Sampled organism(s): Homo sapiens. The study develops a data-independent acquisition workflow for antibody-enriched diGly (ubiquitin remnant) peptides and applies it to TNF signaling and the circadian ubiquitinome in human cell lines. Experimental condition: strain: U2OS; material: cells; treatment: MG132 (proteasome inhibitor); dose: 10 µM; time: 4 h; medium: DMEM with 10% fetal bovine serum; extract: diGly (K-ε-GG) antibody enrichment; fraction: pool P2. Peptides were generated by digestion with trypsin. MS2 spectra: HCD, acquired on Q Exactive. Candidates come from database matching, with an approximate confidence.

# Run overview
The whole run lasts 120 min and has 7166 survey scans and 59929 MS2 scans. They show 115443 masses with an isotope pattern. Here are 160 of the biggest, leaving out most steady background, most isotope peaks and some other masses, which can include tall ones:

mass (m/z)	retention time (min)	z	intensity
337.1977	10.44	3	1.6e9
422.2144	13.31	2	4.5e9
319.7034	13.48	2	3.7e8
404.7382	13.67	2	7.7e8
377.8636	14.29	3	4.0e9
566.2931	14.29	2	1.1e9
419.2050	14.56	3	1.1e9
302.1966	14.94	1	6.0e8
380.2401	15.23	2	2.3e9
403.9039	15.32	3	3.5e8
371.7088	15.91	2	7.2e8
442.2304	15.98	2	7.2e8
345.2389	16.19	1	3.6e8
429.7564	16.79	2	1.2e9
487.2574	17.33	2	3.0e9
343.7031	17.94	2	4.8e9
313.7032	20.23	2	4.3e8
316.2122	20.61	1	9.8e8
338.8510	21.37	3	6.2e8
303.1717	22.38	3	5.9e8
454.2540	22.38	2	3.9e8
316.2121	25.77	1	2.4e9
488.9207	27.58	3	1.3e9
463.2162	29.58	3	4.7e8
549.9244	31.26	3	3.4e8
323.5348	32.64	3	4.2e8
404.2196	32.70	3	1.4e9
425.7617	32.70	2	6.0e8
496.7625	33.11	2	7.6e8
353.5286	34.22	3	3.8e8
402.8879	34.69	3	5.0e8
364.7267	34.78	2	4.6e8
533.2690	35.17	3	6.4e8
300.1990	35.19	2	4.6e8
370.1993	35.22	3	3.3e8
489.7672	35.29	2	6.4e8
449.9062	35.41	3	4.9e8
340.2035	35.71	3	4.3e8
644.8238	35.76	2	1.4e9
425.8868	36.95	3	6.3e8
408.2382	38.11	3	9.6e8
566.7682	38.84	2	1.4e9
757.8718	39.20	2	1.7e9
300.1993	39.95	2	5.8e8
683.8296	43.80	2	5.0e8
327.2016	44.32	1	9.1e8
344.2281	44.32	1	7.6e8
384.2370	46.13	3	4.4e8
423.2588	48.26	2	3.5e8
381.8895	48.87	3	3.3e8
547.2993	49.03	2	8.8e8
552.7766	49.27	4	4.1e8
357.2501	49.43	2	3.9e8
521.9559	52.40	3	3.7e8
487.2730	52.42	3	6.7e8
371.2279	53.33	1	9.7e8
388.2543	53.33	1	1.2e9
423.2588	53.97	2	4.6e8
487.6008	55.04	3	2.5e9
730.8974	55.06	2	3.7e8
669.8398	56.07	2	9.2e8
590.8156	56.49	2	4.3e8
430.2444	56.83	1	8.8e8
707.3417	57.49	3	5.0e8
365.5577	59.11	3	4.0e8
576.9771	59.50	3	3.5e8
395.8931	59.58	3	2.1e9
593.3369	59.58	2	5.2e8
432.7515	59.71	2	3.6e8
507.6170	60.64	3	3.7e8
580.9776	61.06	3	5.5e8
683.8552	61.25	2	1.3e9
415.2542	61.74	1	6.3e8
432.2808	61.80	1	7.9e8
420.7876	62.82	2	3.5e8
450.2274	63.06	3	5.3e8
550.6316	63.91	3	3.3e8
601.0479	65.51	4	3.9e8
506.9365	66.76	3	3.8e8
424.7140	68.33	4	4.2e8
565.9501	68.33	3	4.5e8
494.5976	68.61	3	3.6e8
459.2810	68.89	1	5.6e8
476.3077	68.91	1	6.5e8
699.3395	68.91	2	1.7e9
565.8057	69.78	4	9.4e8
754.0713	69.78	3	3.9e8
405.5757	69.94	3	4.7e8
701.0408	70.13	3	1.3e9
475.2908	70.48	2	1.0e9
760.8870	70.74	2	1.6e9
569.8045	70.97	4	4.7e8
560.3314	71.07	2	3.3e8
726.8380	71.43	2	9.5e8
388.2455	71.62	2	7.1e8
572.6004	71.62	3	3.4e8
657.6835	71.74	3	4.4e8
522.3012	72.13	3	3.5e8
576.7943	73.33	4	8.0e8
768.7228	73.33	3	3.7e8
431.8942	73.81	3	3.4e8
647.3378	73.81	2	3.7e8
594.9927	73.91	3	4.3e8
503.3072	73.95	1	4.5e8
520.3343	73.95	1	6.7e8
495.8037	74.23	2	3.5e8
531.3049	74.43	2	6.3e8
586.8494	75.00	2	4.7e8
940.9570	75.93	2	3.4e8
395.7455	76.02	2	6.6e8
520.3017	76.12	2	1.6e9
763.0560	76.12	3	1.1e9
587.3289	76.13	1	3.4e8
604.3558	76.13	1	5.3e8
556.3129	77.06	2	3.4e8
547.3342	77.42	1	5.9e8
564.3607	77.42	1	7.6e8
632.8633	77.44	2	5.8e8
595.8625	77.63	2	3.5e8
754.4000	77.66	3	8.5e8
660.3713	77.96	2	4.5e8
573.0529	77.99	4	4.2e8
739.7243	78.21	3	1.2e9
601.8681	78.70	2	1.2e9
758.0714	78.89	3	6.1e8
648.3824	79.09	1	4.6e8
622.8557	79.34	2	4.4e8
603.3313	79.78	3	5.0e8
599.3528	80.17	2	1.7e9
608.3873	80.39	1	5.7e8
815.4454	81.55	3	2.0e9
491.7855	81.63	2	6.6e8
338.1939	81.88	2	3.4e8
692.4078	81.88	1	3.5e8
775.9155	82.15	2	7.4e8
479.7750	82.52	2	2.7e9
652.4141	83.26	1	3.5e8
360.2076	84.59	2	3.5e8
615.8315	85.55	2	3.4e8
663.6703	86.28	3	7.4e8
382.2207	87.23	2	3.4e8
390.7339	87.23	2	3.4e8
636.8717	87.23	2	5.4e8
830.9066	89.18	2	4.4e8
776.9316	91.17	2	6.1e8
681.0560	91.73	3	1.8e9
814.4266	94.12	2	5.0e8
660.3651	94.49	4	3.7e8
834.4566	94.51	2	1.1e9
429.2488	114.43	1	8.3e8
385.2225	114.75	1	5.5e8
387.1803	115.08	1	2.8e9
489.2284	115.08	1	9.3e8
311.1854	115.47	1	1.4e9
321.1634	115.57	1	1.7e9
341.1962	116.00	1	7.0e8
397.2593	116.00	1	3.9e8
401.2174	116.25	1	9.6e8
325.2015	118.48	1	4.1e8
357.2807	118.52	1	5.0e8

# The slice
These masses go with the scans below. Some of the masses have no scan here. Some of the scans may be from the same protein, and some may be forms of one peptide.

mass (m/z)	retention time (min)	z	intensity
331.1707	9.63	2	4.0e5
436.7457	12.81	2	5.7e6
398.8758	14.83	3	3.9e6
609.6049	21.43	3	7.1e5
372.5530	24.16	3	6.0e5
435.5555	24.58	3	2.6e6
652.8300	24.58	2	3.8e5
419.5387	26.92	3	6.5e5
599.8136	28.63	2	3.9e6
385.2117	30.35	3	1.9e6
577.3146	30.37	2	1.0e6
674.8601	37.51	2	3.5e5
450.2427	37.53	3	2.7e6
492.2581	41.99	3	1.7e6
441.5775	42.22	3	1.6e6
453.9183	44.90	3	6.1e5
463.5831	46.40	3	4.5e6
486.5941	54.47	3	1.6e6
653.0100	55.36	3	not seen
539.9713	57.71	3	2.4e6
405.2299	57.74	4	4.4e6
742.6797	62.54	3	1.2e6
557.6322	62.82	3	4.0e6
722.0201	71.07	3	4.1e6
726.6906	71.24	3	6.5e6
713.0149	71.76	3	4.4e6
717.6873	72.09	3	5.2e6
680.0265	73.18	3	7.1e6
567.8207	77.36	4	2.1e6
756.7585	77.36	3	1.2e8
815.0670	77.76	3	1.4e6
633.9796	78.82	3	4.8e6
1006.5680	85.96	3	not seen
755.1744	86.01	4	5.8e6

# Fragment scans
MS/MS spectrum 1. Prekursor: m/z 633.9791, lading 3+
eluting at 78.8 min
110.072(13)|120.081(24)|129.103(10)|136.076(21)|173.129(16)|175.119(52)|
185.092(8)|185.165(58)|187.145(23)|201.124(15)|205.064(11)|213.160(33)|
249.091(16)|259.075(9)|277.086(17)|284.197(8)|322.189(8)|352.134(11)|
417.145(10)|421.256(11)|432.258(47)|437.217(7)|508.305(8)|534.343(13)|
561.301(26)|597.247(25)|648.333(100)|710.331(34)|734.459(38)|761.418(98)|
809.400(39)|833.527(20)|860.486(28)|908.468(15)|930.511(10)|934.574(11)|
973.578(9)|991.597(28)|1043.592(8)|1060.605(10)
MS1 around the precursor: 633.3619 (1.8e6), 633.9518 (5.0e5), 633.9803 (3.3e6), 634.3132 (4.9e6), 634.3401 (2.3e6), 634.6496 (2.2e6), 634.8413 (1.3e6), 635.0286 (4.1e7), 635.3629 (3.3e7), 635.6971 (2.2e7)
Assignment: M[Oxidation]GFGNLNK[GG]VVLC[Carbamidomethyl]FDR - 99%
Ion assignments: F immonium (120.081) | y1 (175.119) | b2 (205.064) | b3 (352.134) | y3 (437.217) | y4 (597.247) | y5 (710.331) | y6 (809.400) | y7 (908.468)
Probable co-eluting peptide: M[Oxidation]EGTVSLLVFR [z=2] - b2 (277.086) | y2 (322.189) | y3 (421.256) | y4 (534.343) | y6 (734.459) | y7 (833.527) | y8 (934.574) | y9 (991.597)

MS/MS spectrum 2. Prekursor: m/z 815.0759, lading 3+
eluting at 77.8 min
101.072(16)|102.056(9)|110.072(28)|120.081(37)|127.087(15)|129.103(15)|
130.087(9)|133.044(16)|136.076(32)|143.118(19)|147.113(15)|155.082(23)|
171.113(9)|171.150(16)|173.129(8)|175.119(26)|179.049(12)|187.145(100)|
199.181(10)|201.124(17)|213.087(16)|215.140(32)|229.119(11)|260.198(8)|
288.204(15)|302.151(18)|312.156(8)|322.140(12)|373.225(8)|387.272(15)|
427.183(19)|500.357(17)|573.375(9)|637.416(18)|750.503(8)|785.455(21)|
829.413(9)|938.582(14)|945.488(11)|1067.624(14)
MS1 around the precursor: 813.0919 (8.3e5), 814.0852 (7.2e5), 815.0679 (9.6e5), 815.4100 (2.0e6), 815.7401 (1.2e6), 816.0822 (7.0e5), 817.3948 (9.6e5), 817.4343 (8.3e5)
Assignment: GPFVEAEVPDVDLEC[Carbamidomethyl]PDAK[GG]LK via the M+1 peak - 90%
Ion assignments: E immonium (102.056) | F immonium (120.081) | a2 (127.087) | y1-H2O (129.103) | y1-NH3 (130.087) | C(cam) immonium (133.044) | y1 (147.113) | b2 (155.082) | y2 (260.198) | b3 (302.151) | VPD internal (312.156) | PDVD internal (427.183) | y4 (573.375) | y6 (785.455) | b8 (829.413) | y7 (945.488)

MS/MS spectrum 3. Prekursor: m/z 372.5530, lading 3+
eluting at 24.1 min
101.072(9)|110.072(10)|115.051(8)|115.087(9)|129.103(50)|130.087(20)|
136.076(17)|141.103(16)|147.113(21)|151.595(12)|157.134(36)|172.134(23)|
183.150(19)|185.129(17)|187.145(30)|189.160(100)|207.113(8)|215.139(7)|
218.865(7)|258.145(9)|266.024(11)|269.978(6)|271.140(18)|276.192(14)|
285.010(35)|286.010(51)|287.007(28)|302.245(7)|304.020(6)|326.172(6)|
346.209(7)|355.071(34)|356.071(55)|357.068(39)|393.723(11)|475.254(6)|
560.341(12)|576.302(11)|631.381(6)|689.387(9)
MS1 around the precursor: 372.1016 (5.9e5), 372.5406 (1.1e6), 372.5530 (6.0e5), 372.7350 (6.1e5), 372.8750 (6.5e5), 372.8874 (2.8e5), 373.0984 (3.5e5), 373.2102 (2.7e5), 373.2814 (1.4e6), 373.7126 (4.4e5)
Assignment: TLK[GG]ALEAQK - 75% or something else - 25%
Ion assignments: Q immonium (101.072) | y1-H2O (129.103) | y1-NH3 (130.087) | y1 (147.113) | a2 (187.145) | b2 (215.139) | y2-NH3 (258.145) | y3 (346.209) | y4 (475.254)

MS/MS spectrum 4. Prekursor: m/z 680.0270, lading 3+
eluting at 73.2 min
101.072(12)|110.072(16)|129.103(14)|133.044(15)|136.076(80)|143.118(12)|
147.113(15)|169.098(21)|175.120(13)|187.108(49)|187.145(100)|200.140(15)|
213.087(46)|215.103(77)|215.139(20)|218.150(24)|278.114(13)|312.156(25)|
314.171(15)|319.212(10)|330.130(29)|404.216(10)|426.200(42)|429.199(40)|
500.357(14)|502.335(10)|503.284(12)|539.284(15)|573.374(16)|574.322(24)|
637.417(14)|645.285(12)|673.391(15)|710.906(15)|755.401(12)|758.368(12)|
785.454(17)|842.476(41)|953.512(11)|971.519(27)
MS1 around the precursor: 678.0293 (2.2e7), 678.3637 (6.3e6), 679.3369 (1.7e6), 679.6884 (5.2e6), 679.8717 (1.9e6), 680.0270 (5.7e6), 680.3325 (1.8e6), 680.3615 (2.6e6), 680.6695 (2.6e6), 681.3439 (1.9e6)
Assignment: VDVDVPDVNIEGPDAK[GG]LK via the M+1 peak - 99%
Ion assignments: y1-H2O (129.103) | y1 (147.113) | a2 (187.108) | b2 (215.103) | DVP internal (312.156) | b3 (314.171) | DVD internal (330.130) | PDVN internal (426.200) | b4 (429.199) | y3 (502.335) | PDVNI internal (539.284) | y4 (573.374) | y13²⁺ (755.401) | y6 (785.454) | y7 (842.476) | y8-H2O (953.512) | y8 (971.519)

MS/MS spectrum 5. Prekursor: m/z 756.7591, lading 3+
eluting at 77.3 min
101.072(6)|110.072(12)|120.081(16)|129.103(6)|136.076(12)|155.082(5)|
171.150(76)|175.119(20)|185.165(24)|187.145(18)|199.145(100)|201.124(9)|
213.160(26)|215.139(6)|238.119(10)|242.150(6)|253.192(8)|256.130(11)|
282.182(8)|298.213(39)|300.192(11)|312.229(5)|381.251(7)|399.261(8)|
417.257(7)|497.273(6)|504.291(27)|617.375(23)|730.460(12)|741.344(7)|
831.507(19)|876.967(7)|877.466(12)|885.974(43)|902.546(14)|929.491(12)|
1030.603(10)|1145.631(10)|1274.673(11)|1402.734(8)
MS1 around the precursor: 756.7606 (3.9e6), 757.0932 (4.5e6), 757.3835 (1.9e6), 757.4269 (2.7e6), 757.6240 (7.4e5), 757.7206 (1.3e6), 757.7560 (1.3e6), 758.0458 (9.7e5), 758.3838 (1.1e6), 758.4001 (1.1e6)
Assignment: VVVLSPGTLQEDQATLLSK[GG]R - 99%
Ion assignments: Q immonium (101.072) | PG internal (155.082) | a2 (171.150) | y1 (175.119) | VL-CO internal (185.165) | TL-CO internal (187.145) | b2 (199.145) | LS internal (201.124) | VL internal (213.160) | TL internal (215.139) | PGT-H2O internal (238.119) | LQ internal (242.150) | PGT internal (256.130) | VLS-H2O internal (282.182) | b3 (298.213) | VLS internal (300.192) | VVL internal (312.229) | VVLS internal (399.261) | y2 (417.257) | PGTLQ internal (497.273) | y3 (504.291) | y4 (617.375) | y5 (730.460) | y6 (831.507) | y15-H2O²⁺ (876.967) | y15-NH3²⁺ (877.466) | y15²⁺ (885.974) | y7 (902.546) | y16²⁺ (929.491) | y8 (1030.603) | y9 (1145.631) | y10 (1274.673) | y11 (1402.734)

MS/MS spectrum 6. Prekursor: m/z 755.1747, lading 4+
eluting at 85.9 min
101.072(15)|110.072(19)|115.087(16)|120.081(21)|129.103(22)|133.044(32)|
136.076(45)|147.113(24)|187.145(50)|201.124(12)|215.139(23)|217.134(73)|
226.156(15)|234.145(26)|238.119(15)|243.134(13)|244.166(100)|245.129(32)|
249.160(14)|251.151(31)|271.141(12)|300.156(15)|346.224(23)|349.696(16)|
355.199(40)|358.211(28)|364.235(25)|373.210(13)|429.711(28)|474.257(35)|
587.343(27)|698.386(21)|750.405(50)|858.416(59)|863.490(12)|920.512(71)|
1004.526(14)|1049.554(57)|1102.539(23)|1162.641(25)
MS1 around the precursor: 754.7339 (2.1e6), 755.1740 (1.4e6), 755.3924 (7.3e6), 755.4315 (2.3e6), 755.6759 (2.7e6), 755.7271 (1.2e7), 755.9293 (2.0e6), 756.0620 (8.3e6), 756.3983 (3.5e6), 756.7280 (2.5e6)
Assignment: HLLPVM[Oxidation]AK[GG]VVVLSPGTLQEDQATLLSK - 60% or something else - 40%
Ion assignments: Q immonium (101.072) | H immonium (110.072) | y1-H2O (129.103) | y1 (147.113) | y2 (234.145) | b2 (251.151) | b3-H2O (346.224) | b3 (364.235) | y9 (1004.526)

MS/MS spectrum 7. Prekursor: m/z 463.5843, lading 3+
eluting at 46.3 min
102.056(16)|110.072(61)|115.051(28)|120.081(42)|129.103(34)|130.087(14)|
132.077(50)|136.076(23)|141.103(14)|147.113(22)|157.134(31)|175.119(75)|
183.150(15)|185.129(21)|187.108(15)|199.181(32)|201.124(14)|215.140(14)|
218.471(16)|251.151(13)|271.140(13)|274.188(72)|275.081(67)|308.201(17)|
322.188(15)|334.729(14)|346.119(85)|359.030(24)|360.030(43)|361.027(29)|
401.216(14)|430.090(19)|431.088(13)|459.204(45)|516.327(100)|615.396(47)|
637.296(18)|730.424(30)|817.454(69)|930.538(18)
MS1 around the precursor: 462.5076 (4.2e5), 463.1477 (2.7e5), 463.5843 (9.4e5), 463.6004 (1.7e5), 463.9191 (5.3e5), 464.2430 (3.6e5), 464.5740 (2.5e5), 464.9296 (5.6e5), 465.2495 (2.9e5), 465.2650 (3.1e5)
Assignment: NC[Carbamidomethyl]AIISDVK[GG]VR - 99%
Ion assignments: AI-CO internal (157.134) | y1 (175.119) | AI internal (185.129) | IS internal (201.124) | y2 (274.188) | b2 (275.081) | y4²⁺ (308.201) | b3 (346.119) | b4 (459.204) | y3 (516.327) | y4 (615.396) | y5 (730.424) | y6 (817.454) | y7 (930.538)

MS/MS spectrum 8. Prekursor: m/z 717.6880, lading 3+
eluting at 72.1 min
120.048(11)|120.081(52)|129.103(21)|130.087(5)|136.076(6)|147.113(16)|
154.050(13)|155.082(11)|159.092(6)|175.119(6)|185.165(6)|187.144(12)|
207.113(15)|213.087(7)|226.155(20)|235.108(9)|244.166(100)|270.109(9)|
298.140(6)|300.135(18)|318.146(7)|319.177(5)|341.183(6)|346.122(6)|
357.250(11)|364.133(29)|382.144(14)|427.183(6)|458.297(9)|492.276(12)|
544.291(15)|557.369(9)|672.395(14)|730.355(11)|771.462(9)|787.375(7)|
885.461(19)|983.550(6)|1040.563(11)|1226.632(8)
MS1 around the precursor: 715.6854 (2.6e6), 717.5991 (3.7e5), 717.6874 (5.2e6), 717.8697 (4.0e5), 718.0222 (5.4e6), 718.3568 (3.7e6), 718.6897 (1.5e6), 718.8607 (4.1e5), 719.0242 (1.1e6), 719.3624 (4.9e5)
Assignment: FSM[Oxidation]PGFK[GG]GEGPDVDVTLPK - 99%
Ion assignments: F immonium (120.081) | y1-H2O (129.103) | y1-NH3 (130.087) | y1 (147.113) | PG internal (155.082) | a2 (207.113) | PD internal (213.087) | y2-H2O (226.155) | b2 (235.108) | y2 (244.166) | GPD internal (270.109) | b3-CH4SO (318.146) | y3 (357.250) | b3-H2O (364.133) | b3 (382.144) | PDVD internal (427.183) | y4 (458.297) | y9²⁺ (492.276) | PGFK[GG] internal (544.291) | y5 (557.369) | y6 (672.395) | PGFK[GG]GE internal (730.355) | y7 (771.462) | y16²⁺ (885.461) | y9 (983.550) | y10 (1040.563) | y12 (1226.632)

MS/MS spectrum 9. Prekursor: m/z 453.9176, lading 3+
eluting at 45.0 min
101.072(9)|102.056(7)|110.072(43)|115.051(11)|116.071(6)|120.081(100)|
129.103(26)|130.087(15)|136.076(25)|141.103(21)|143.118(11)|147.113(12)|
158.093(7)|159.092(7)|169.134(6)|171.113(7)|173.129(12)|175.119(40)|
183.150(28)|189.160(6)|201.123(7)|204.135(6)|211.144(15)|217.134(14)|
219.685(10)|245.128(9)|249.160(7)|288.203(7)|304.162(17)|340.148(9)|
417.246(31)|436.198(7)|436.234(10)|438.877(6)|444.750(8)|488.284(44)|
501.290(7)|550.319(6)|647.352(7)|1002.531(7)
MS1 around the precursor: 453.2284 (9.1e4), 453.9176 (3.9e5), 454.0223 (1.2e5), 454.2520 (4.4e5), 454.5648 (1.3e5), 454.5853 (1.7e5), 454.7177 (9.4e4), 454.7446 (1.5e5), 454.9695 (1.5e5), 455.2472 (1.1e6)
Assignment: FPIGSQK[GG]ALER - 99%
Ion assignments: Q immonium (101.072) | E immonium (102.056) | F immonium (120.081) | IG-CO internal (143.118) | y1-NH3 (158.093) | IG internal (171.113) | y1 (175.119) | PI-CO internal (183.150) | PI internal (211.144) | a2 (217.134) | b2 (245.128) | y2 (304.162) | y3 (417.246) | y4 (488.284) | y8 (1002.531)

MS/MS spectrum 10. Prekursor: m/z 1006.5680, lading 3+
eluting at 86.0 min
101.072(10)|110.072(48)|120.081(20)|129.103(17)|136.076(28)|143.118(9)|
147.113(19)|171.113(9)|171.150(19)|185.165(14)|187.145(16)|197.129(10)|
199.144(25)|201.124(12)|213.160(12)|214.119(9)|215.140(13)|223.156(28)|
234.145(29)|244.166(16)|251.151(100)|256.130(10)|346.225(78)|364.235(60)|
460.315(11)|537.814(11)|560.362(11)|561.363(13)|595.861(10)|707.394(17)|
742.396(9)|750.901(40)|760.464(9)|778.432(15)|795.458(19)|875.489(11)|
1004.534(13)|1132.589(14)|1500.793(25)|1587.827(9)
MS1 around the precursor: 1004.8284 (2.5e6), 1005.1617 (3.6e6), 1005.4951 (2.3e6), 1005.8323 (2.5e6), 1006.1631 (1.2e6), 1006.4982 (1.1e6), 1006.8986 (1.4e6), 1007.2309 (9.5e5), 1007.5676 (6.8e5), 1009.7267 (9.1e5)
Assignment: HLLPVM[Oxidation]AK[GG]VVVLSPGTLQEDQATLLSK - 99%
Ion assignments: Q immonium (101.072) | H immonium (110.072) | y1-H2O (129.103) | y1 (147.113) | VV-CO internal (171.150) | VL-CO internal (185.165) | TL-CO internal (187.145) | PV internal (197.129) | VV internal (199.144) | LS internal (201.124) | VL internal (213.160) | TL internal (215.140) | a2 (223.156) | y2 (234.145) | b2 (251.151) | PGT internal (256.130) | b3-H2O (346.225) | b3 (364.235) | y4 (460.315) | b5 (560.362) | y5 (561.363) | b6 (707.394) | y14-NH3²⁺ (742.396) | y14²⁺ (750.901) | y7 (760.464) | b7 (778.432) | y8 (875.489) | y9 (1004.534) | y10 (1132.589) | y14 (1500.793) | y15 (1587.827)

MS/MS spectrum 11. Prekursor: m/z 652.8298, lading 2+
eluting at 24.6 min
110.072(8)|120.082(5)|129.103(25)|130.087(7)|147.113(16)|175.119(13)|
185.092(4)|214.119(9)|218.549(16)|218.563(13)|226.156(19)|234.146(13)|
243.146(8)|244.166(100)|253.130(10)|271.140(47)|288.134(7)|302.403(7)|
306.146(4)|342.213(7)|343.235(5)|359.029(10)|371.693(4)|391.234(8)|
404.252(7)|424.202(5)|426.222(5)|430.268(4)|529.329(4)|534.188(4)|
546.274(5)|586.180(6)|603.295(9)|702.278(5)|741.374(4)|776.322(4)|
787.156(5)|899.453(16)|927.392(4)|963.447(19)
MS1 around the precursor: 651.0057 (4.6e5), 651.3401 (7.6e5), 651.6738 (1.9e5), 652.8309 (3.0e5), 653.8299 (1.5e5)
Assignment: VK[GG]GDM[Oxidation]DVSVPK - 99%
Ion assignments: y1-H2O (129.103) | y1-NH3 (130.087) | y1 (147.113) | y2-H2O (226.156) | y2 (244.166) | b2 (342.213) | y3 (343.235) | y4 (430.268) | y5 (529.329) | y10²⁺ (603.295) | b6 (776.322) | y9-CH4SO (899.453) | y9 (963.447)

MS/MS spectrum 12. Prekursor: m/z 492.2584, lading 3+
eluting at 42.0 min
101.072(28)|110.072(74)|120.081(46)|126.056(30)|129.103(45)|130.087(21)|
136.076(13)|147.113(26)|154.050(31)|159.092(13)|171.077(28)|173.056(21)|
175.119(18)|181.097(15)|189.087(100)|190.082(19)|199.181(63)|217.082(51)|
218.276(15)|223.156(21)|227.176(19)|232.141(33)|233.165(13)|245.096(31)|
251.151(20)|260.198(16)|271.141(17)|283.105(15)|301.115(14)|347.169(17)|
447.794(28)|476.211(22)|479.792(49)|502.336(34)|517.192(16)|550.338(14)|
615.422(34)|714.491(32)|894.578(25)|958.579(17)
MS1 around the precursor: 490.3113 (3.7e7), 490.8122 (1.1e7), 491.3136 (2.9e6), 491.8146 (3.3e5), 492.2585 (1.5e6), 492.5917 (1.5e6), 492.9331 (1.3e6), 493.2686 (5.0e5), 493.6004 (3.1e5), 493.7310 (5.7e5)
Assignment: SEDGQPM[Oxidation]VLK[GG]LK - 99%
Ion assignments: Q immonium (101.072) | y1-H2O (129.103) | y1-NH3 (130.087) | y1 (147.113) | a2 (189.087) | b2 (217.082) | y2 (260.198) | DGQ internal (301.115) | y7-CH4SO²⁺ (447.794) | y7²⁺ (479.792) | y3 (502.336) | b5 (517.192) | y4 (615.422) | y5 (714.491) | y7-CH4SO (894.578) | y7 (958.579)

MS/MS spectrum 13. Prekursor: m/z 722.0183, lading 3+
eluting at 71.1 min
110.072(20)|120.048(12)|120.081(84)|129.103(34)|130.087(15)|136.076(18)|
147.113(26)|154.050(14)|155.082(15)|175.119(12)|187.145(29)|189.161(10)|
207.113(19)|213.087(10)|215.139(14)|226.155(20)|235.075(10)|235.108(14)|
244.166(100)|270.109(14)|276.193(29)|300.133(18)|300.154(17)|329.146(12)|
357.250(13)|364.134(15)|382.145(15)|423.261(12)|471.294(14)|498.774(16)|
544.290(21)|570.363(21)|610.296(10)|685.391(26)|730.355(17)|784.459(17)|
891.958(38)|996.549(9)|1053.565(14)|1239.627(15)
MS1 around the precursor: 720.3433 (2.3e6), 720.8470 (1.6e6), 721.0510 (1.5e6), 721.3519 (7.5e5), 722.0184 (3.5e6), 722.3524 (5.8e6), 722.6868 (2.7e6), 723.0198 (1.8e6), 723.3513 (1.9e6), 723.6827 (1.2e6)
Assignment: FSM[Oxidation]PGFK[GG]GEGPDVDVNLPK - 99%
Ion assignments: F immonium (120.081) | y1-H2O (129.103) | y1-NH3 (130.087) | y1 (147.113) | PG internal (155.082) | a2 (207.113) | PD internal (213.087) | y2-H2O (226.155) | SM[Oxidation] internal (235.075) | b2 (235.108) | y2 (244.166) | GPD internal (270.109) | DVN internal (329.146) | y3 (357.250) | b3-H2O (364.134) | b3 (382.145) | y4 (471.294) | y9²⁺ (498.774) | PGFK[GG] internal (544.290) | y5 (570.363) | y6 (685.391) | PGFK[GG]GE internal (730.355) | y7 (784.459) | y16²⁺ (891.958) | y9 (996.549) | y10 (1053.565) | y12 (1239.627)

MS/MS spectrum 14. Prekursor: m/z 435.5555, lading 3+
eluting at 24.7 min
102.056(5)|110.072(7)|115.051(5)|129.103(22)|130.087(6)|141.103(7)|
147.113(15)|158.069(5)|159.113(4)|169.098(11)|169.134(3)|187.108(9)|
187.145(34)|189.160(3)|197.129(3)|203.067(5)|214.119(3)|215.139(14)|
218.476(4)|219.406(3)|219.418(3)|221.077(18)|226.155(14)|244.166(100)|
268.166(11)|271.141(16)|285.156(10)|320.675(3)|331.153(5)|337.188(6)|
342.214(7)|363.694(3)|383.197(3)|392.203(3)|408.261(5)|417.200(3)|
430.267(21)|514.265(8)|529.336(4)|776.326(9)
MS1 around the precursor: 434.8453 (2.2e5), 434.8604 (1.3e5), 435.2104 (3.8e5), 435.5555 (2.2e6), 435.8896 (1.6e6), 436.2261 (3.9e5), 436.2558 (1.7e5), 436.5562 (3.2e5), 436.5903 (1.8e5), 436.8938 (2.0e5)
The same neutral mass as scan 11, in a different charge state and at about the same time. Shared peaks include that scan's b2, b6, y1, y2, y4 and y5.
Assignment: VK[GG]GDM[Oxidation]DVSVPK - 99%
Ion assignments: y1-H2O (129.103) | y1-NH3 (130.087) | y1 (147.113) | VS-CO internal (159.113) | VS-H2O internal (169.098) | VP-CO internal (169.134) | VS internal (187.108) | VP internal (197.129) | y2-H2O (226.155) | y2 (244.166) | b5²⁺ (331.153) | b2 (342.214) | y4 (430.267) | b4 (514.265) | y5 (529.336) | b6 (776.326)

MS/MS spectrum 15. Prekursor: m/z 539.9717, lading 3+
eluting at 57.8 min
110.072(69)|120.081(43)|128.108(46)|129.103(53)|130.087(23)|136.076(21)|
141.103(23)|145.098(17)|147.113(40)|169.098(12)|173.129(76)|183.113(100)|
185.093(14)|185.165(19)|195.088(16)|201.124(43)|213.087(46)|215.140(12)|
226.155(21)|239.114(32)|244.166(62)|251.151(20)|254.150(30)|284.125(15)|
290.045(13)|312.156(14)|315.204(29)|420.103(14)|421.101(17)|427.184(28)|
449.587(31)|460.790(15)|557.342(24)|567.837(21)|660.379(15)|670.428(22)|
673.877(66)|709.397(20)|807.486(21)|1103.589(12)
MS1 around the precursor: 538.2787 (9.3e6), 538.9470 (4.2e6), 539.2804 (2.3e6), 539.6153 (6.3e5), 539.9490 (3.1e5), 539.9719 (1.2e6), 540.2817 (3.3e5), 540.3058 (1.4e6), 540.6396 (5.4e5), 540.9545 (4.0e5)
Assignment: VTAPDVDLHLK[GG]APK - 99%
Ion assignments: H immonium (110.072) | y1-H2O (129.103) | y1-NH3 (130.087) | AP-CO internal (141.103) | y1 (147.113) | AP internal (169.098) | a2 (173.129) | b2-H2O (183.113) | PD-CO internal (185.093) | b2 (201.124) | PD internal (213.087) | y2-H2O (226.155) | y2 (244.166) | LH internal (251.151) | b3-H2O (254.150) | APD internal (284.125) | PDV internal (312.156) | y3 (315.204) | PDVD internal (427.184) | y11³⁺ (449.587) | y7²⁺ (460.790) | y4 (557.342) | y9²⁺ (567.837) | y5 (670.428) | y11²⁺ (673.877) | y12²⁺ (709.397) | y6 (807.486)

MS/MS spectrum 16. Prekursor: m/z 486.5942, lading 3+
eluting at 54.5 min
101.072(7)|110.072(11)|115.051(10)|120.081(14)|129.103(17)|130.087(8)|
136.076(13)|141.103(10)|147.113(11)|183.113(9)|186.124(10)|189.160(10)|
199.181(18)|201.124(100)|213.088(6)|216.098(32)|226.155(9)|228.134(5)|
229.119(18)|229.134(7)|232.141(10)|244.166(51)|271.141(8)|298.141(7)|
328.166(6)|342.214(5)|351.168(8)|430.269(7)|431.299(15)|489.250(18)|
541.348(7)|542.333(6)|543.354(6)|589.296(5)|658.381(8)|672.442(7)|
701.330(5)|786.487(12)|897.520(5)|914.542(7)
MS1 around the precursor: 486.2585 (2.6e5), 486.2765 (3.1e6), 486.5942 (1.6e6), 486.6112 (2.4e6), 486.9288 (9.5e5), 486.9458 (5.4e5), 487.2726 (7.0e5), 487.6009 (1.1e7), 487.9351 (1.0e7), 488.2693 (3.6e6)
Assignment: VK[GG]M[Oxidation]PDVDISVPK - 99%
Ion assignments: y1-H2O (129.103) | y1-NH3 (130.087) | y1 (147.113) | y2-H2O (226.155) | y2 (244.166) | b2 (342.214) | b5²⁺ (351.168) | y4 (430.269) | b3 (489.250) | y5 (543.354) | y6 (658.381) | b5 (701.330)

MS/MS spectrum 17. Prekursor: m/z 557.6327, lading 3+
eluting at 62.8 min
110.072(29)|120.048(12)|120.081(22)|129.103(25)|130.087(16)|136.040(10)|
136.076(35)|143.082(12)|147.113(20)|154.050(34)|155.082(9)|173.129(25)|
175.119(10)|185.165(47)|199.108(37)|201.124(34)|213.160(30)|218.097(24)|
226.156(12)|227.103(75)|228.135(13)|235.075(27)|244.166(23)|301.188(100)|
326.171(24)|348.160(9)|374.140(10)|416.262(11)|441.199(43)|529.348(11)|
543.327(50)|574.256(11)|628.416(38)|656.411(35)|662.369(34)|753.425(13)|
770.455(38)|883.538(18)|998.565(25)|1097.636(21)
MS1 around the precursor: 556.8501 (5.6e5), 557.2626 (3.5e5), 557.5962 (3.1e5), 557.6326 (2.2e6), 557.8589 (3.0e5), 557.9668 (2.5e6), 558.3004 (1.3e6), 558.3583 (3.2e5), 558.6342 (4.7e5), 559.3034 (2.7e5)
Assignment: ISM[Oxidation]PEVDLNLK[GG]GPK - 99%
Ion assignments: y1-H2O (129.103) | y1-NH3 (130.087) | y1 (147.113) | GP internal (155.082) | a2 (173.129) | PE-CO internal (199.108) | b2 (201.124) | y2-H2O (226.156) | PE internal (227.103) | LN internal (228.135) | SM[Oxidation] internal (235.075) | y2 (244.166) | y3 (301.188) | PEV internal (326.171) | b3 (348.160) | M[Oxidation]PE internal (374.140) | PEVD internal (441.199) | y4 (543.327) | b5 (574.256) | y5 (656.411) | y11²⁺ (662.369) | y6-NH3 (753.425) | y6 (770.455) | y7 (883.538) | y8 (998.565) | y9 (1097.636)

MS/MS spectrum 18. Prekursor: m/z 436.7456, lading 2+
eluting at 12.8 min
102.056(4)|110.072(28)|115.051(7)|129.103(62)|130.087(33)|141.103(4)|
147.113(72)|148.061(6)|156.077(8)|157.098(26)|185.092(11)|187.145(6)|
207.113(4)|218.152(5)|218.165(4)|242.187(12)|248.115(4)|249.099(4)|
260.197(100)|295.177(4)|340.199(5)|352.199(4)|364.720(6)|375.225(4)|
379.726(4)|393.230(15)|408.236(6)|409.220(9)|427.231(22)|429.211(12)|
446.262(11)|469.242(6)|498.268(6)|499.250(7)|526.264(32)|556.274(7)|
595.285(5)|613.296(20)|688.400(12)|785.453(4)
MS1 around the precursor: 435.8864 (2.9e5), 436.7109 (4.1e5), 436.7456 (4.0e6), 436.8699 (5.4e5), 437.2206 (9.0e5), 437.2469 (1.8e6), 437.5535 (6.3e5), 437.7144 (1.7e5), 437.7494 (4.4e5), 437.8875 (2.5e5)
Assignment: SPK[GG]ADIK - 99%
Ion assignments: y1-H2O (129.103) | y1-NH3 (130.087) | y1 (147.113) | a2 (157.098) | b2 (185.092) | y2-H2O (242.187) | y2 (260.197) | PK[GG] internal (340.199) | y3 (375.225) | y6²⁺ (393.230) | b3-H2O (409.220) | b3 (427.231) | K[GG]AD internal (429.211) | y4 (446.262) | b4 (498.268) | PK[GG]AD internal (526.264) | b5-H2O (595.285) | b5 (613.296) | y5 (688.400) | y6 (785.453)

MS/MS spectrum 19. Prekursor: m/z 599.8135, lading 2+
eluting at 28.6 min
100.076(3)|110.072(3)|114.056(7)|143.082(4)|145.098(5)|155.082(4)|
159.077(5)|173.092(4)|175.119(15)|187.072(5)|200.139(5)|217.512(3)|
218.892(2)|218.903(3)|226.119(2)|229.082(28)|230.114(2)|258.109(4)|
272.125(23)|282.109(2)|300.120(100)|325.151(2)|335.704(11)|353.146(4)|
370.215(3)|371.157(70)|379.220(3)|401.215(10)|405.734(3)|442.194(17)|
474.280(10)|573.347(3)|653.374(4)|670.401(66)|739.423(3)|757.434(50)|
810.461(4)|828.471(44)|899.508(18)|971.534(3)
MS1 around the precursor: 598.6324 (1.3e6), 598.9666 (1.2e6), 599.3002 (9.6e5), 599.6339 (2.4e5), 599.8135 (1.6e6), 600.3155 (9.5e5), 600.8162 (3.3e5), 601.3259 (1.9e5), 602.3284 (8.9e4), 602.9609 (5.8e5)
Assignment: [Acetyl]-ADAAASPVGK[GG]R - 99%
Ion assignments: b1 (114.056) | AA internal (143.082) | AS internal (159.077) | y1 (175.119) | DA internal (187.072) | b2 (229.082) | AAS internal (230.114) | DAA internal (258.109) | a3 (272.125) | b3-H2O (282.109) | b3 (300.120) | y5²⁺ (335.704) | b4-H2O (353.146) | y6-H2O²⁺ (370.215) | b4 (371.157) | y6²⁺ (379.220) | y7-H2O²⁺ (405.734) | b5 (442.194) | y3 (474.280) | y4 (573.347) | y5-NH3 (653.374) | y5 (670.401) | y6-H2O (739.423) | y6 (757.434) | y7-H2O (810.461) | y7 (828.471) | y8 (899.508)

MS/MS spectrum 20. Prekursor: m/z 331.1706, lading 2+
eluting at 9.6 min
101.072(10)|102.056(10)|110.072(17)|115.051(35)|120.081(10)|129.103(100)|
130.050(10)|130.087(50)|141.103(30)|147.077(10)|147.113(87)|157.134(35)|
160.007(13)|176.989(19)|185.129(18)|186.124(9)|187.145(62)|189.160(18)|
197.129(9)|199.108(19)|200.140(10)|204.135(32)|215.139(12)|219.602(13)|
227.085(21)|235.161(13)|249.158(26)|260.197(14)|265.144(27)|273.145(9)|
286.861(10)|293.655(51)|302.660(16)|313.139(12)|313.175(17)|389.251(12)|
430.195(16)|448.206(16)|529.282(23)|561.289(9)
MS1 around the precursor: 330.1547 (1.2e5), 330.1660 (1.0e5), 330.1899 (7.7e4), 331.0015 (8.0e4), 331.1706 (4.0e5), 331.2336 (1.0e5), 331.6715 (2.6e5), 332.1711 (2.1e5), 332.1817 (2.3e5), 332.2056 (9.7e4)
Assignment: unknown

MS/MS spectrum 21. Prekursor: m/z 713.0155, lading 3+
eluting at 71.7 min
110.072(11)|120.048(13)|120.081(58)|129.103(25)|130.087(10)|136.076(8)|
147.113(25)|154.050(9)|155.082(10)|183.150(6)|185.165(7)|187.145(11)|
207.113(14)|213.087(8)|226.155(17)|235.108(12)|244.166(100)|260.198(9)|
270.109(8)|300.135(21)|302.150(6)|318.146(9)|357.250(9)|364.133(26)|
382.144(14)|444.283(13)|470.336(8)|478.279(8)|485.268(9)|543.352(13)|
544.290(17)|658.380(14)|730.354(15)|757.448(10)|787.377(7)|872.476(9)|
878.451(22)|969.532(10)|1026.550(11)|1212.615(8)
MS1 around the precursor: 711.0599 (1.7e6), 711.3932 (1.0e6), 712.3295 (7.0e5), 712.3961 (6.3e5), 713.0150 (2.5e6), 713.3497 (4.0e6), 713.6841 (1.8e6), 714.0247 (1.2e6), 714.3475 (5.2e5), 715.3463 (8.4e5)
Assignment: FSM[Oxidation]PGFK[GG]GEGPDVDVSLPK - 99%
Ion assignments: F immonium (120.081) | y1-H2O (129.103) | y1-NH3 (130.087) | y1 (147.113) | PG internal (155.082) | a2 (207.113) | PD internal (213.087) | y2-H2O (226.155) | b2 (235.108) | y2 (244.166) | GPD internal (270.109) | PGF internal (302.150) | b3-CH4SO (318.146) | y3 (357.250) | b3-H2O (364.133) | b3 (382.144) | y4 (444.283) | y9²⁺ (485.268) | y5 (543.352) | PGFK[GG] internal (544.290) | y6 (658.380) | PGFK[GG]GE internal (730.354) | y7 (757.448) | y8 (872.476) | y16²⁺ (878.451) | y9 (969.532) | y10 (1026.550) | y12 (1212.615)

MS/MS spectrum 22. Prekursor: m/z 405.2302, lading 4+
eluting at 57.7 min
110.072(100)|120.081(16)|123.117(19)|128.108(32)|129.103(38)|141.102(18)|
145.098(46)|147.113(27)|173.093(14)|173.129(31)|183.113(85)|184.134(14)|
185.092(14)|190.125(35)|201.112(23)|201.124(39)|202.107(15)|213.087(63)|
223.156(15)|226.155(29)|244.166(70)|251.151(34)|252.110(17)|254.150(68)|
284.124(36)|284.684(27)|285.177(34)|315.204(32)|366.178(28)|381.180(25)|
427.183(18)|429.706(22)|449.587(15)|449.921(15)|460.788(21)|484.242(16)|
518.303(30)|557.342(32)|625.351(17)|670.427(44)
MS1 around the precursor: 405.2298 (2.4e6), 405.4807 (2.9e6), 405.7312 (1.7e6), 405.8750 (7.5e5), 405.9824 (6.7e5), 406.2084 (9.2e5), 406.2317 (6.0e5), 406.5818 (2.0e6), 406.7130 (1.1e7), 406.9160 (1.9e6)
The same neutral mass as scan 15, at another charge and at about the same time. The peaks in common include that scan's b2, y1, y2, y3, y4, y5, y7²⁺ and y11³⁺.
Assignment: VTAPDVDLHLK[GG]APK - 99%
Ion assignments: H immonium (110.072) | y1-H2O (129.103) | TA-CO internal (145.098) | y1 (147.113) | TA internal (173.093) | a2 (173.129) | b2-H2O (183.113) | PD-CO internal (185.092) | b2 (201.124) | PD internal (213.087) | LH-CO internal (223.156) | y2-H2O (226.155) | y2 (244.166) | LH internal (251.151) | b3-H2O (254.150) | APD internal (284.124) | y3 (315.204) | DLH internal (366.178) | PDVD internal (427.183) | y11³⁺ (449.587) | y11³⁺ isotope (449.921) | y7²⁺ (460.788) | b5 (484.242) | y8²⁺ (518.303) | y4 (557.342) | y10²⁺ (625.351) | y5 (670.427)

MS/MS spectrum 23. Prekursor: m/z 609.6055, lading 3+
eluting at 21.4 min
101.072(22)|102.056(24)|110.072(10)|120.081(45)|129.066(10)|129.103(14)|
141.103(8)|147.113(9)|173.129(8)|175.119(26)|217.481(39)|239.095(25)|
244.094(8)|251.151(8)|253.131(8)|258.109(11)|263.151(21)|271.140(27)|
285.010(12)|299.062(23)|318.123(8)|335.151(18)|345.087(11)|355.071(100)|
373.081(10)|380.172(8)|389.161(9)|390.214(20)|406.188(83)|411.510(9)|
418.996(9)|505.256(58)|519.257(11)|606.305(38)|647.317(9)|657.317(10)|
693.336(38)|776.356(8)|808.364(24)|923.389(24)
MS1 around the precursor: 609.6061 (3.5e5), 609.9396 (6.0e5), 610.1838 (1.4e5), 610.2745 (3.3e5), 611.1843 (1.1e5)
Assignment: FK[GG]EQEQDDSTVAC[Carbamidomethyl]R - 99%
Ion assignments: Q immonium (101.072) | E immonium (102.056) | F immonium (120.081) | y1 (175.119) | QD internal (244.094) | y4²⁺ (253.131) | EQ internal (258.109) | y2-NH3 (318.123) | y2 (335.151) | b5-NH3²⁺ (380.172) | y3-NH3 (389.161) | b2 (390.214) | y3 (406.188) | y4 (505.256) | b3 (519.257) | y5 (606.305) | b4 (647.317) | y6 (693.336) | b5 (776.356) | y7 (808.364) | y8 (923.389)

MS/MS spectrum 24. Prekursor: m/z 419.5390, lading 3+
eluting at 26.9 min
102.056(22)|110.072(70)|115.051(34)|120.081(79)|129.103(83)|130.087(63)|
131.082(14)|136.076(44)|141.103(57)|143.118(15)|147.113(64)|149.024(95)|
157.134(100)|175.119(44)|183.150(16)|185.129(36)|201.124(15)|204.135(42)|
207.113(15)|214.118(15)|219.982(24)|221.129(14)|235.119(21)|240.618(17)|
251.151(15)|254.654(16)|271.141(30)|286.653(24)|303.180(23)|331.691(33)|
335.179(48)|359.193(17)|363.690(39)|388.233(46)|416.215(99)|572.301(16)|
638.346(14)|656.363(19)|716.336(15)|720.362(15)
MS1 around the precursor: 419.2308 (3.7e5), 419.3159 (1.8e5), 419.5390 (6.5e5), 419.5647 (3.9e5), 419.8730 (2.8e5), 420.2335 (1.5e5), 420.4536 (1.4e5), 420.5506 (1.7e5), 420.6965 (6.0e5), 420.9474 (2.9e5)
Assignment: FK[GG]M[Oxidation]PEM[Oxidation]SIK - 90%
Ion assignments: E immonium (102.056) | F immonium (120.081) | y1-H2O (129.103) | y1-NH3 (130.087) | y1 (147.113) | y6-CH4SO (656.363) | y6 (720.362)

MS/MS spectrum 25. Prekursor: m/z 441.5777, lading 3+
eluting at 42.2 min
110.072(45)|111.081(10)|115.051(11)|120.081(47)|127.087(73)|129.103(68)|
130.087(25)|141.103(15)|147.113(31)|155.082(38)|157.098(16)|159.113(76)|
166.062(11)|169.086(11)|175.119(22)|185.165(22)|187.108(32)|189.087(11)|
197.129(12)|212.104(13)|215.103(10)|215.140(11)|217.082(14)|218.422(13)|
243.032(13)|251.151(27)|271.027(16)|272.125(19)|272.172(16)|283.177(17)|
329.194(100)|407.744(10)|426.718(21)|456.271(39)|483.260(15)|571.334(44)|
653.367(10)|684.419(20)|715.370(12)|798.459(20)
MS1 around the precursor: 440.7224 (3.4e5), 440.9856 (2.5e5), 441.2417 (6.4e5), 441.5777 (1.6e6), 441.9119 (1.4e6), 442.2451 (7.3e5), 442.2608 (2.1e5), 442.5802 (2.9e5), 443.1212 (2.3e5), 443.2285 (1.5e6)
Assignment: GPGVDVNLK[GG]GPR - 99%
Ion assignments: a2 (127.087) | b2 (155.082) | y1 (175.119) | b3 (212.104) | GVD internal (272.125) | y2 (272.172) | y3 (329.194) | y4 (571.334) | y5 (684.419) | y6 (798.459)

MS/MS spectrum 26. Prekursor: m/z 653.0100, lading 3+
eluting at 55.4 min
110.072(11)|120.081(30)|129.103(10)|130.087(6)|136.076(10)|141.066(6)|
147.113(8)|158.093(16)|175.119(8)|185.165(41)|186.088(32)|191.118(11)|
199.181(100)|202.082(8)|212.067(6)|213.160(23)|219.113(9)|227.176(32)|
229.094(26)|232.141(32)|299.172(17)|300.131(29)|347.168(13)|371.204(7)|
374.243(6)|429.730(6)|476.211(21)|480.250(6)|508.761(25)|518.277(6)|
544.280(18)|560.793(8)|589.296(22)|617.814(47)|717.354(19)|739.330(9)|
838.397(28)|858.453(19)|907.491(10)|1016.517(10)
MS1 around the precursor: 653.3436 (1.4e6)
Assignment: K[GG]QKELEAASAPEERTR - 70% or KQK[GG]ELEAASAPEERTR - 10% or something else - 20%
These differ only in where the modification sits.
Ion assignments for the leading candidate: y1-NH3 (158.093) | y1 (175.119) | b2 (371.204) | y7²⁺ (429.730) | y9²⁺ (508.761) | y10²⁺ (544.280) | y7 (858.453) | y9 (1016.517)

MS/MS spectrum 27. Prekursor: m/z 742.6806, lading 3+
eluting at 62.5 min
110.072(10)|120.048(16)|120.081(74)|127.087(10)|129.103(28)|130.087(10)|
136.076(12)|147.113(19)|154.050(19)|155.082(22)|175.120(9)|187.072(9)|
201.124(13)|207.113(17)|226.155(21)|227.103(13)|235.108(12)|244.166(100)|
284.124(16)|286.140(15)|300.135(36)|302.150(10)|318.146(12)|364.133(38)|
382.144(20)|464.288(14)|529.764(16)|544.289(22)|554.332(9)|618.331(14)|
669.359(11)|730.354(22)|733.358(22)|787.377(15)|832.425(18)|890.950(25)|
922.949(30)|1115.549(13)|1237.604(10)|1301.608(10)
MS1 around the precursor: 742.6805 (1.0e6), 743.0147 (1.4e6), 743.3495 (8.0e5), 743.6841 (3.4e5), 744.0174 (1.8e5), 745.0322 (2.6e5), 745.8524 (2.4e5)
Assignment: FSM[Oxidation]PGFK[GG]GEGPEVDM[Oxidation]NLPK - 99%
Ion assignments: F immonium (120.081) | PG-CO internal (127.087) | y1-H2O (129.103) | y1-NH3 (130.087) | y1 (147.113) | PG internal (155.082) | GE internal (187.072) | a2 (207.113) | y2-H2O (226.155) | PE internal (227.103) | b2 (235.108) | y2 (244.166) | EGP internal (284.124) | PGF internal (302.150) | b3-CH4SO (318.146) | b3-H2O (364.133) | b3 (382.144) | y9²⁺ (529.764) | PGFK[GG] internal (544.289) | y5-CH4SO (554.332) | y5 (618.331) | y6-CH4SO (669.359) | PGFK[GG]GE internal (730.354) | y6 (733.358) | y7 (832.425) | y16-CH4SO²⁺ (890.950) | y16²⁺ (922.949) | y10 (1115.549) | y12-CH4SO (1237.604) | y12 (1301.608)

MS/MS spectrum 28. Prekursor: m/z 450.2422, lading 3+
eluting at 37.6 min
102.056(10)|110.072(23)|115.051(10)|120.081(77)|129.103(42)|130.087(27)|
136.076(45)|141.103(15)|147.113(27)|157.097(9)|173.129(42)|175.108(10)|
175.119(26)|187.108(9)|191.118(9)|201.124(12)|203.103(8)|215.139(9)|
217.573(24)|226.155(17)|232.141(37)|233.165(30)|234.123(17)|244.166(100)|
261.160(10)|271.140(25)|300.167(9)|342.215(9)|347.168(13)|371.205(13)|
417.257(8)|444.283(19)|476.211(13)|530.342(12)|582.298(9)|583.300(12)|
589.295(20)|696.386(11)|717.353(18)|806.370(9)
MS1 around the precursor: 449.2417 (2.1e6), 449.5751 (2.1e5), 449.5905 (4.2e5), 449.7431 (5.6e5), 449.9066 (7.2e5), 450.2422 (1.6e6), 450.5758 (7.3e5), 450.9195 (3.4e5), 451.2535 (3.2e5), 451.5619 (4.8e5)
Assignment: VK[GG]GEYDVTVPK - 99%
Ion assignments: E immonium (102.056) | y1-H2O (129.103) | y1-NH3 (130.087) | Y immonium (136.076) | y1 (147.113) | b3-H2O²⁺ (191.118) | y2-H2O (226.155) | y2 (244.166) | b2 (342.215) | y4 (444.283) | b6 (806.370)

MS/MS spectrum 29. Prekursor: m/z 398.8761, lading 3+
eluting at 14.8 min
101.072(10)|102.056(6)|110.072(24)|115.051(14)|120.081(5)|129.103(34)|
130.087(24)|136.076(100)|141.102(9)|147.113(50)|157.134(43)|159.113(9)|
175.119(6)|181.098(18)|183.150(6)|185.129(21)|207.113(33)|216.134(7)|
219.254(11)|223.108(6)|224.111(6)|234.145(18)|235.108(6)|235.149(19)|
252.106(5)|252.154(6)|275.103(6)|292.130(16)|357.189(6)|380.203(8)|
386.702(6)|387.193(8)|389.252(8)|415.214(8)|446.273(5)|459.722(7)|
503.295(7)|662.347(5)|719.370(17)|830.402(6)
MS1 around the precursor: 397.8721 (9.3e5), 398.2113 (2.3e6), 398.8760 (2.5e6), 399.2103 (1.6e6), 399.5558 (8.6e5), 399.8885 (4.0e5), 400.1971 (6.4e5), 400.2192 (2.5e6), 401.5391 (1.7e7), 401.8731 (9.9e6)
Assignment: LAYQTDNK[GG]K - 99%
Ion assignments: Q immonium (101.072) | y1-H2O (129.103) | y1-NH3 (130.087) | Y immonium (136.076) | y1 (147.113) | a2 (157.134) | b2 (185.129) | AY-CO internal (207.113) | AY internal (235.108) | y3²⁺ (252.154) | YQ internal (292.130) | NK[GG] internal (357.189) | y2 (389.252) | y6-H2O²⁺ (415.214) | y3 (503.295) | y5 (719.370) | y6-NH3 (830.402)

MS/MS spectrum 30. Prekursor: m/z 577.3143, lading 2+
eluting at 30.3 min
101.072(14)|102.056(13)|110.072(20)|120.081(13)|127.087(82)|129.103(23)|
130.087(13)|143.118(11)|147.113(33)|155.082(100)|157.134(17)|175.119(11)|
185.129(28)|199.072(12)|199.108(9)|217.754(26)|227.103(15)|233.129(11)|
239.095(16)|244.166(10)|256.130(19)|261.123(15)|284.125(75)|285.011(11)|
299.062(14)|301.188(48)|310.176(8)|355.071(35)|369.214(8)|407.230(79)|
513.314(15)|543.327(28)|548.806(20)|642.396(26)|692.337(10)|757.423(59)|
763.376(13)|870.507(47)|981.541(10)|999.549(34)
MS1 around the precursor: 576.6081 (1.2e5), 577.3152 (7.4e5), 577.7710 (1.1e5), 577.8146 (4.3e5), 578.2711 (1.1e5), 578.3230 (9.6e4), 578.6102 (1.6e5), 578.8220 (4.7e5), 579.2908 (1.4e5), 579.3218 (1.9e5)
Assignment: GPELDVK[GG]GPK - 99%
Ion assignments: E immonium (102.056) | a2 (127.087) | y1-H2O (129.103) | y1-NH3 (130.087) | y1 (147.113) | b2 (155.082) | PE-CO internal (199.108) | PE internal (227.103) | y2 (244.166) | a3 (256.130) | b3 (284.125) | y3 (301.188) | y4 (543.327) | y9²⁺ (548.806) | y5 (642.396) | y6 (757.423) | y7 (870.507) | y8-H2O (981.541) | y8 (999.549)

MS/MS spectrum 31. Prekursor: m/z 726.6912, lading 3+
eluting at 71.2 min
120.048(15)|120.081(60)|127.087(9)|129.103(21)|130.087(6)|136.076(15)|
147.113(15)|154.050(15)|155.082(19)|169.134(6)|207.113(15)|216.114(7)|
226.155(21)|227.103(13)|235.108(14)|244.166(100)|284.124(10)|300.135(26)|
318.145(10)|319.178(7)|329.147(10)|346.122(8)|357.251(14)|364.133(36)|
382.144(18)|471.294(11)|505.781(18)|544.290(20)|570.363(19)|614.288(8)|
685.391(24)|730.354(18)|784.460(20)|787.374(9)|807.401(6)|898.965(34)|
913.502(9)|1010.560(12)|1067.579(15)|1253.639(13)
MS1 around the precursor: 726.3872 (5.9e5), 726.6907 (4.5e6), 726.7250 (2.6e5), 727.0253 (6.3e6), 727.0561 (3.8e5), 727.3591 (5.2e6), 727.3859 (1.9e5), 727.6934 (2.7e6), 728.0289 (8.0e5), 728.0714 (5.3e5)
Assignment: FSM[Oxidation]PGFK[GG]GEGPEVDVNLPK - 99%
Ion assignments: F immonium (120.081) | PG-CO internal (127.087) | y1-H2O (129.103) | y1-NH3 (130.087) | y1 (147.113) | PG internal (155.082) | a2 (207.113) | y2-H2O (226.155) | PE internal (227.103) | b2 (235.108) | y2 (244.166) | EGP internal (284.124) | b3-CH4SO (318.145) | DVN internal (329.147) | y3 (357.251) | b3-H2O (364.133) | b3 (382.144) | y4 (471.294) | y9²⁺ (505.781) | PGFK[GG] internal (544.290) | y5 (570.363) | y6 (685.391) | PGFK[GG]GE internal (730.354) | y7 (784.460) | y16²⁺ (898.965) | y8 (913.502) | y9 (1010.560) | y10 (1067.579) | y12 (1253.639)

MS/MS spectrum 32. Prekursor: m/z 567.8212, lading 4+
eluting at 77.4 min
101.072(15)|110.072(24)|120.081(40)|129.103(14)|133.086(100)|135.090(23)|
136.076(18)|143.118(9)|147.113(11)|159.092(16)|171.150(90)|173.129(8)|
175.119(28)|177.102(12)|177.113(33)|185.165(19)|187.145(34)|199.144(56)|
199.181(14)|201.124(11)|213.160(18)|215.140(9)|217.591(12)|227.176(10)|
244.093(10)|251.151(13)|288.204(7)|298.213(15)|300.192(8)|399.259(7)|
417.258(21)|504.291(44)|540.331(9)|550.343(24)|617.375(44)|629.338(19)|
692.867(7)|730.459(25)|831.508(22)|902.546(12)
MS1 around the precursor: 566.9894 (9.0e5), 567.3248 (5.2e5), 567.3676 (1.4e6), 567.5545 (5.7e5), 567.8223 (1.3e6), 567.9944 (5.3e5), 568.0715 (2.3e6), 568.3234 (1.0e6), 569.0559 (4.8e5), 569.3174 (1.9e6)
Same neutral mass as scan 5, at another charge and at about the same time. The peaks in common include scan 5's b3, y1, y2, y3, y4, y5, y6 and y7.
Assignment: VVVLSPGTLQEDQATLLSK[GG]R - 90%
Ion assignments: Q immonium (101.072) | a2 (171.150) | y1 (175.119) | b2 (199.144) | b3 (298.213) | VLS internal (300.192) | VVLS internal (399.259) | y2 (417.258) | y3 (504.291) | y4 (617.375) | y11-H2O²⁺ (692.867) | y5 (730.459) | y6 (831.508) | y7 (902.546)

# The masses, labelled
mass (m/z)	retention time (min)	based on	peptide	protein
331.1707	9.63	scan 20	not assigned	-
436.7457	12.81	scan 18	SPK[GG]ADIK	AHNAK
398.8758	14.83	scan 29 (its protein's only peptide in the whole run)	LAYQTDNK[GG]K	TTC19 (rests on one peptide)
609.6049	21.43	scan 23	FK[GG]EQEQDDSTVAC[Carbamidomethyl]R	KDM3B
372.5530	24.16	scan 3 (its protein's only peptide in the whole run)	TLK[GG]ALEAQK (uncertain)	SPEF2, if the peptide is right (rests on one peptide)
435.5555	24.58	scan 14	VK[GG]GDM[Oxidation]DVSVPK	AHNAK
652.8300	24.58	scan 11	VK[GG]GDM[Oxidation]DVSVPK	AHNAK
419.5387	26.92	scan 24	FK[GG]M[Oxidation]PEM[Oxidation]SIK	AHNAK
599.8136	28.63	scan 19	[Acetyl]-ADAAASPVGK[GG]R	KDM3B
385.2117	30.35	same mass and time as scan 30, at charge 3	GPELDVK[GG]GPK	AHNAK
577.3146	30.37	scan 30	GPELDVK[GG]GPK	AHNAK
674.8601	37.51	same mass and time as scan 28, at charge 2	VK[GG]GEYDVTVPK	AHNAK
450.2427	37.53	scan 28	VK[GG]GEYDVTVPK	AHNAK
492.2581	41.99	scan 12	SEDGQPM[Oxidation]VLK[GG]LK	KDM3B
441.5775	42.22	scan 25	GPGVDVNLK[GG]GPR	AHNAK
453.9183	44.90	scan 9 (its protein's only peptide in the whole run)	FPIGSQK[GG]ALER	KIAA0753 (rests on one peptide)
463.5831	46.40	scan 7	NC[Carbamidomethyl]AIISDVK[GG]VR	KDM3B
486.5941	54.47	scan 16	VK[GG]M[Oxidation]PDVDISVPK	AHNAK
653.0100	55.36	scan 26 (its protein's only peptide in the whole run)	K[GG]QKELEAASAPEERTR (uncertain)	EIF4G3, if the peptide is right (rests on one peptide)
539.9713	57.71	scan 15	VTAPDVDLHLK[GG]APK	AHNAK
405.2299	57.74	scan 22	VTAPDVDLHLK[GG]APK	AHNAK
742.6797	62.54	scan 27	FSM[Oxidation]PGFK[GG]GEGPEVDM[Oxidation]NLPK	AHNAK
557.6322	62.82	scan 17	ISM[Oxidation]PEVDLNLK[GG]GPK	AHNAK
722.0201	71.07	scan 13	FSM[Oxidation]PGFK[GG]GEGPDVDVNLPK	AHNAK
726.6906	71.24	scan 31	FSM[Oxidation]PGFK[GG]GEGPEVDVNLPK	AHNAK
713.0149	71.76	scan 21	FSM[Oxidation]PGFK[GG]GEGPDVDVSLPK	AHNAK
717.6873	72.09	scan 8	FSM[Oxidation]PGFK[GG]GEGPDVDVTLPK	AHNAK
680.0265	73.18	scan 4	VDVDVPDVNIEGPDAK[GG]LK via the M+1 peak	AHNAK
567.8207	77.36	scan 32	VVVLSPGTLQEDQATLLSK[GG]R	AP5Z1
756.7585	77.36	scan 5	VVVLSPGTLQEDQATLLSK[GG]R	AP5Z1
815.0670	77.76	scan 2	GPFVEAEVPDVDLEC[Carbamidomethyl]PDAK[GG]LK via the M+1 peak	AHNAK
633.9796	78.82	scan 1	M[Oxidation]GFGNLNK[GG]VVLC[Carbamidomethyl]FDR	KDM1A
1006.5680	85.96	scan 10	HLLPVM[Oxidation]AK[GG]VVVLSPGTLQEDQATLLSK	AP5Z1
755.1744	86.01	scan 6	HLLPVM[Oxidation]AK[GG]VVVLSPGTLQEDQATLLSK (uncertain)	AP5Z1, if the peptide is right

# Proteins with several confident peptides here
- Scans 2, 4, 8, 11, 13, 14, 15, 16, 17, 18, 21, 22, 24, 25, 27, 28, 30 and 31: 16 peptides of Neuroblast differentiation-associated protein AHNAK (AHNAK, Q09666). These scans cover residues 711-721, 1439-1447, 1518-1536, 1667-1677, 1819-1839, 2251-2269, 2343-2352, 3030-3048, 3186-3203, 4129-4142, 4324-4342, 4788-4806, 4916-4929, 4986-4992, 5143-5154 and 5435-5446 of its 5890 residues.
- Scans 5, 10 and 32: 2 peptides of AP-5 complex subunit zeta-1 (AP5Z1, O43299). These scans cover residues 152-179 of its 807 residues. Scan 6 may belong here too.
- Scans 7, 12, 19 and 23: 4 peptides of Lysine-specific demethylase 3B (KDM3B, Q7LBC6). These scans cover residues 2-12, 925-938, 1450-1460 and 1475-1486 of its 1761 residues.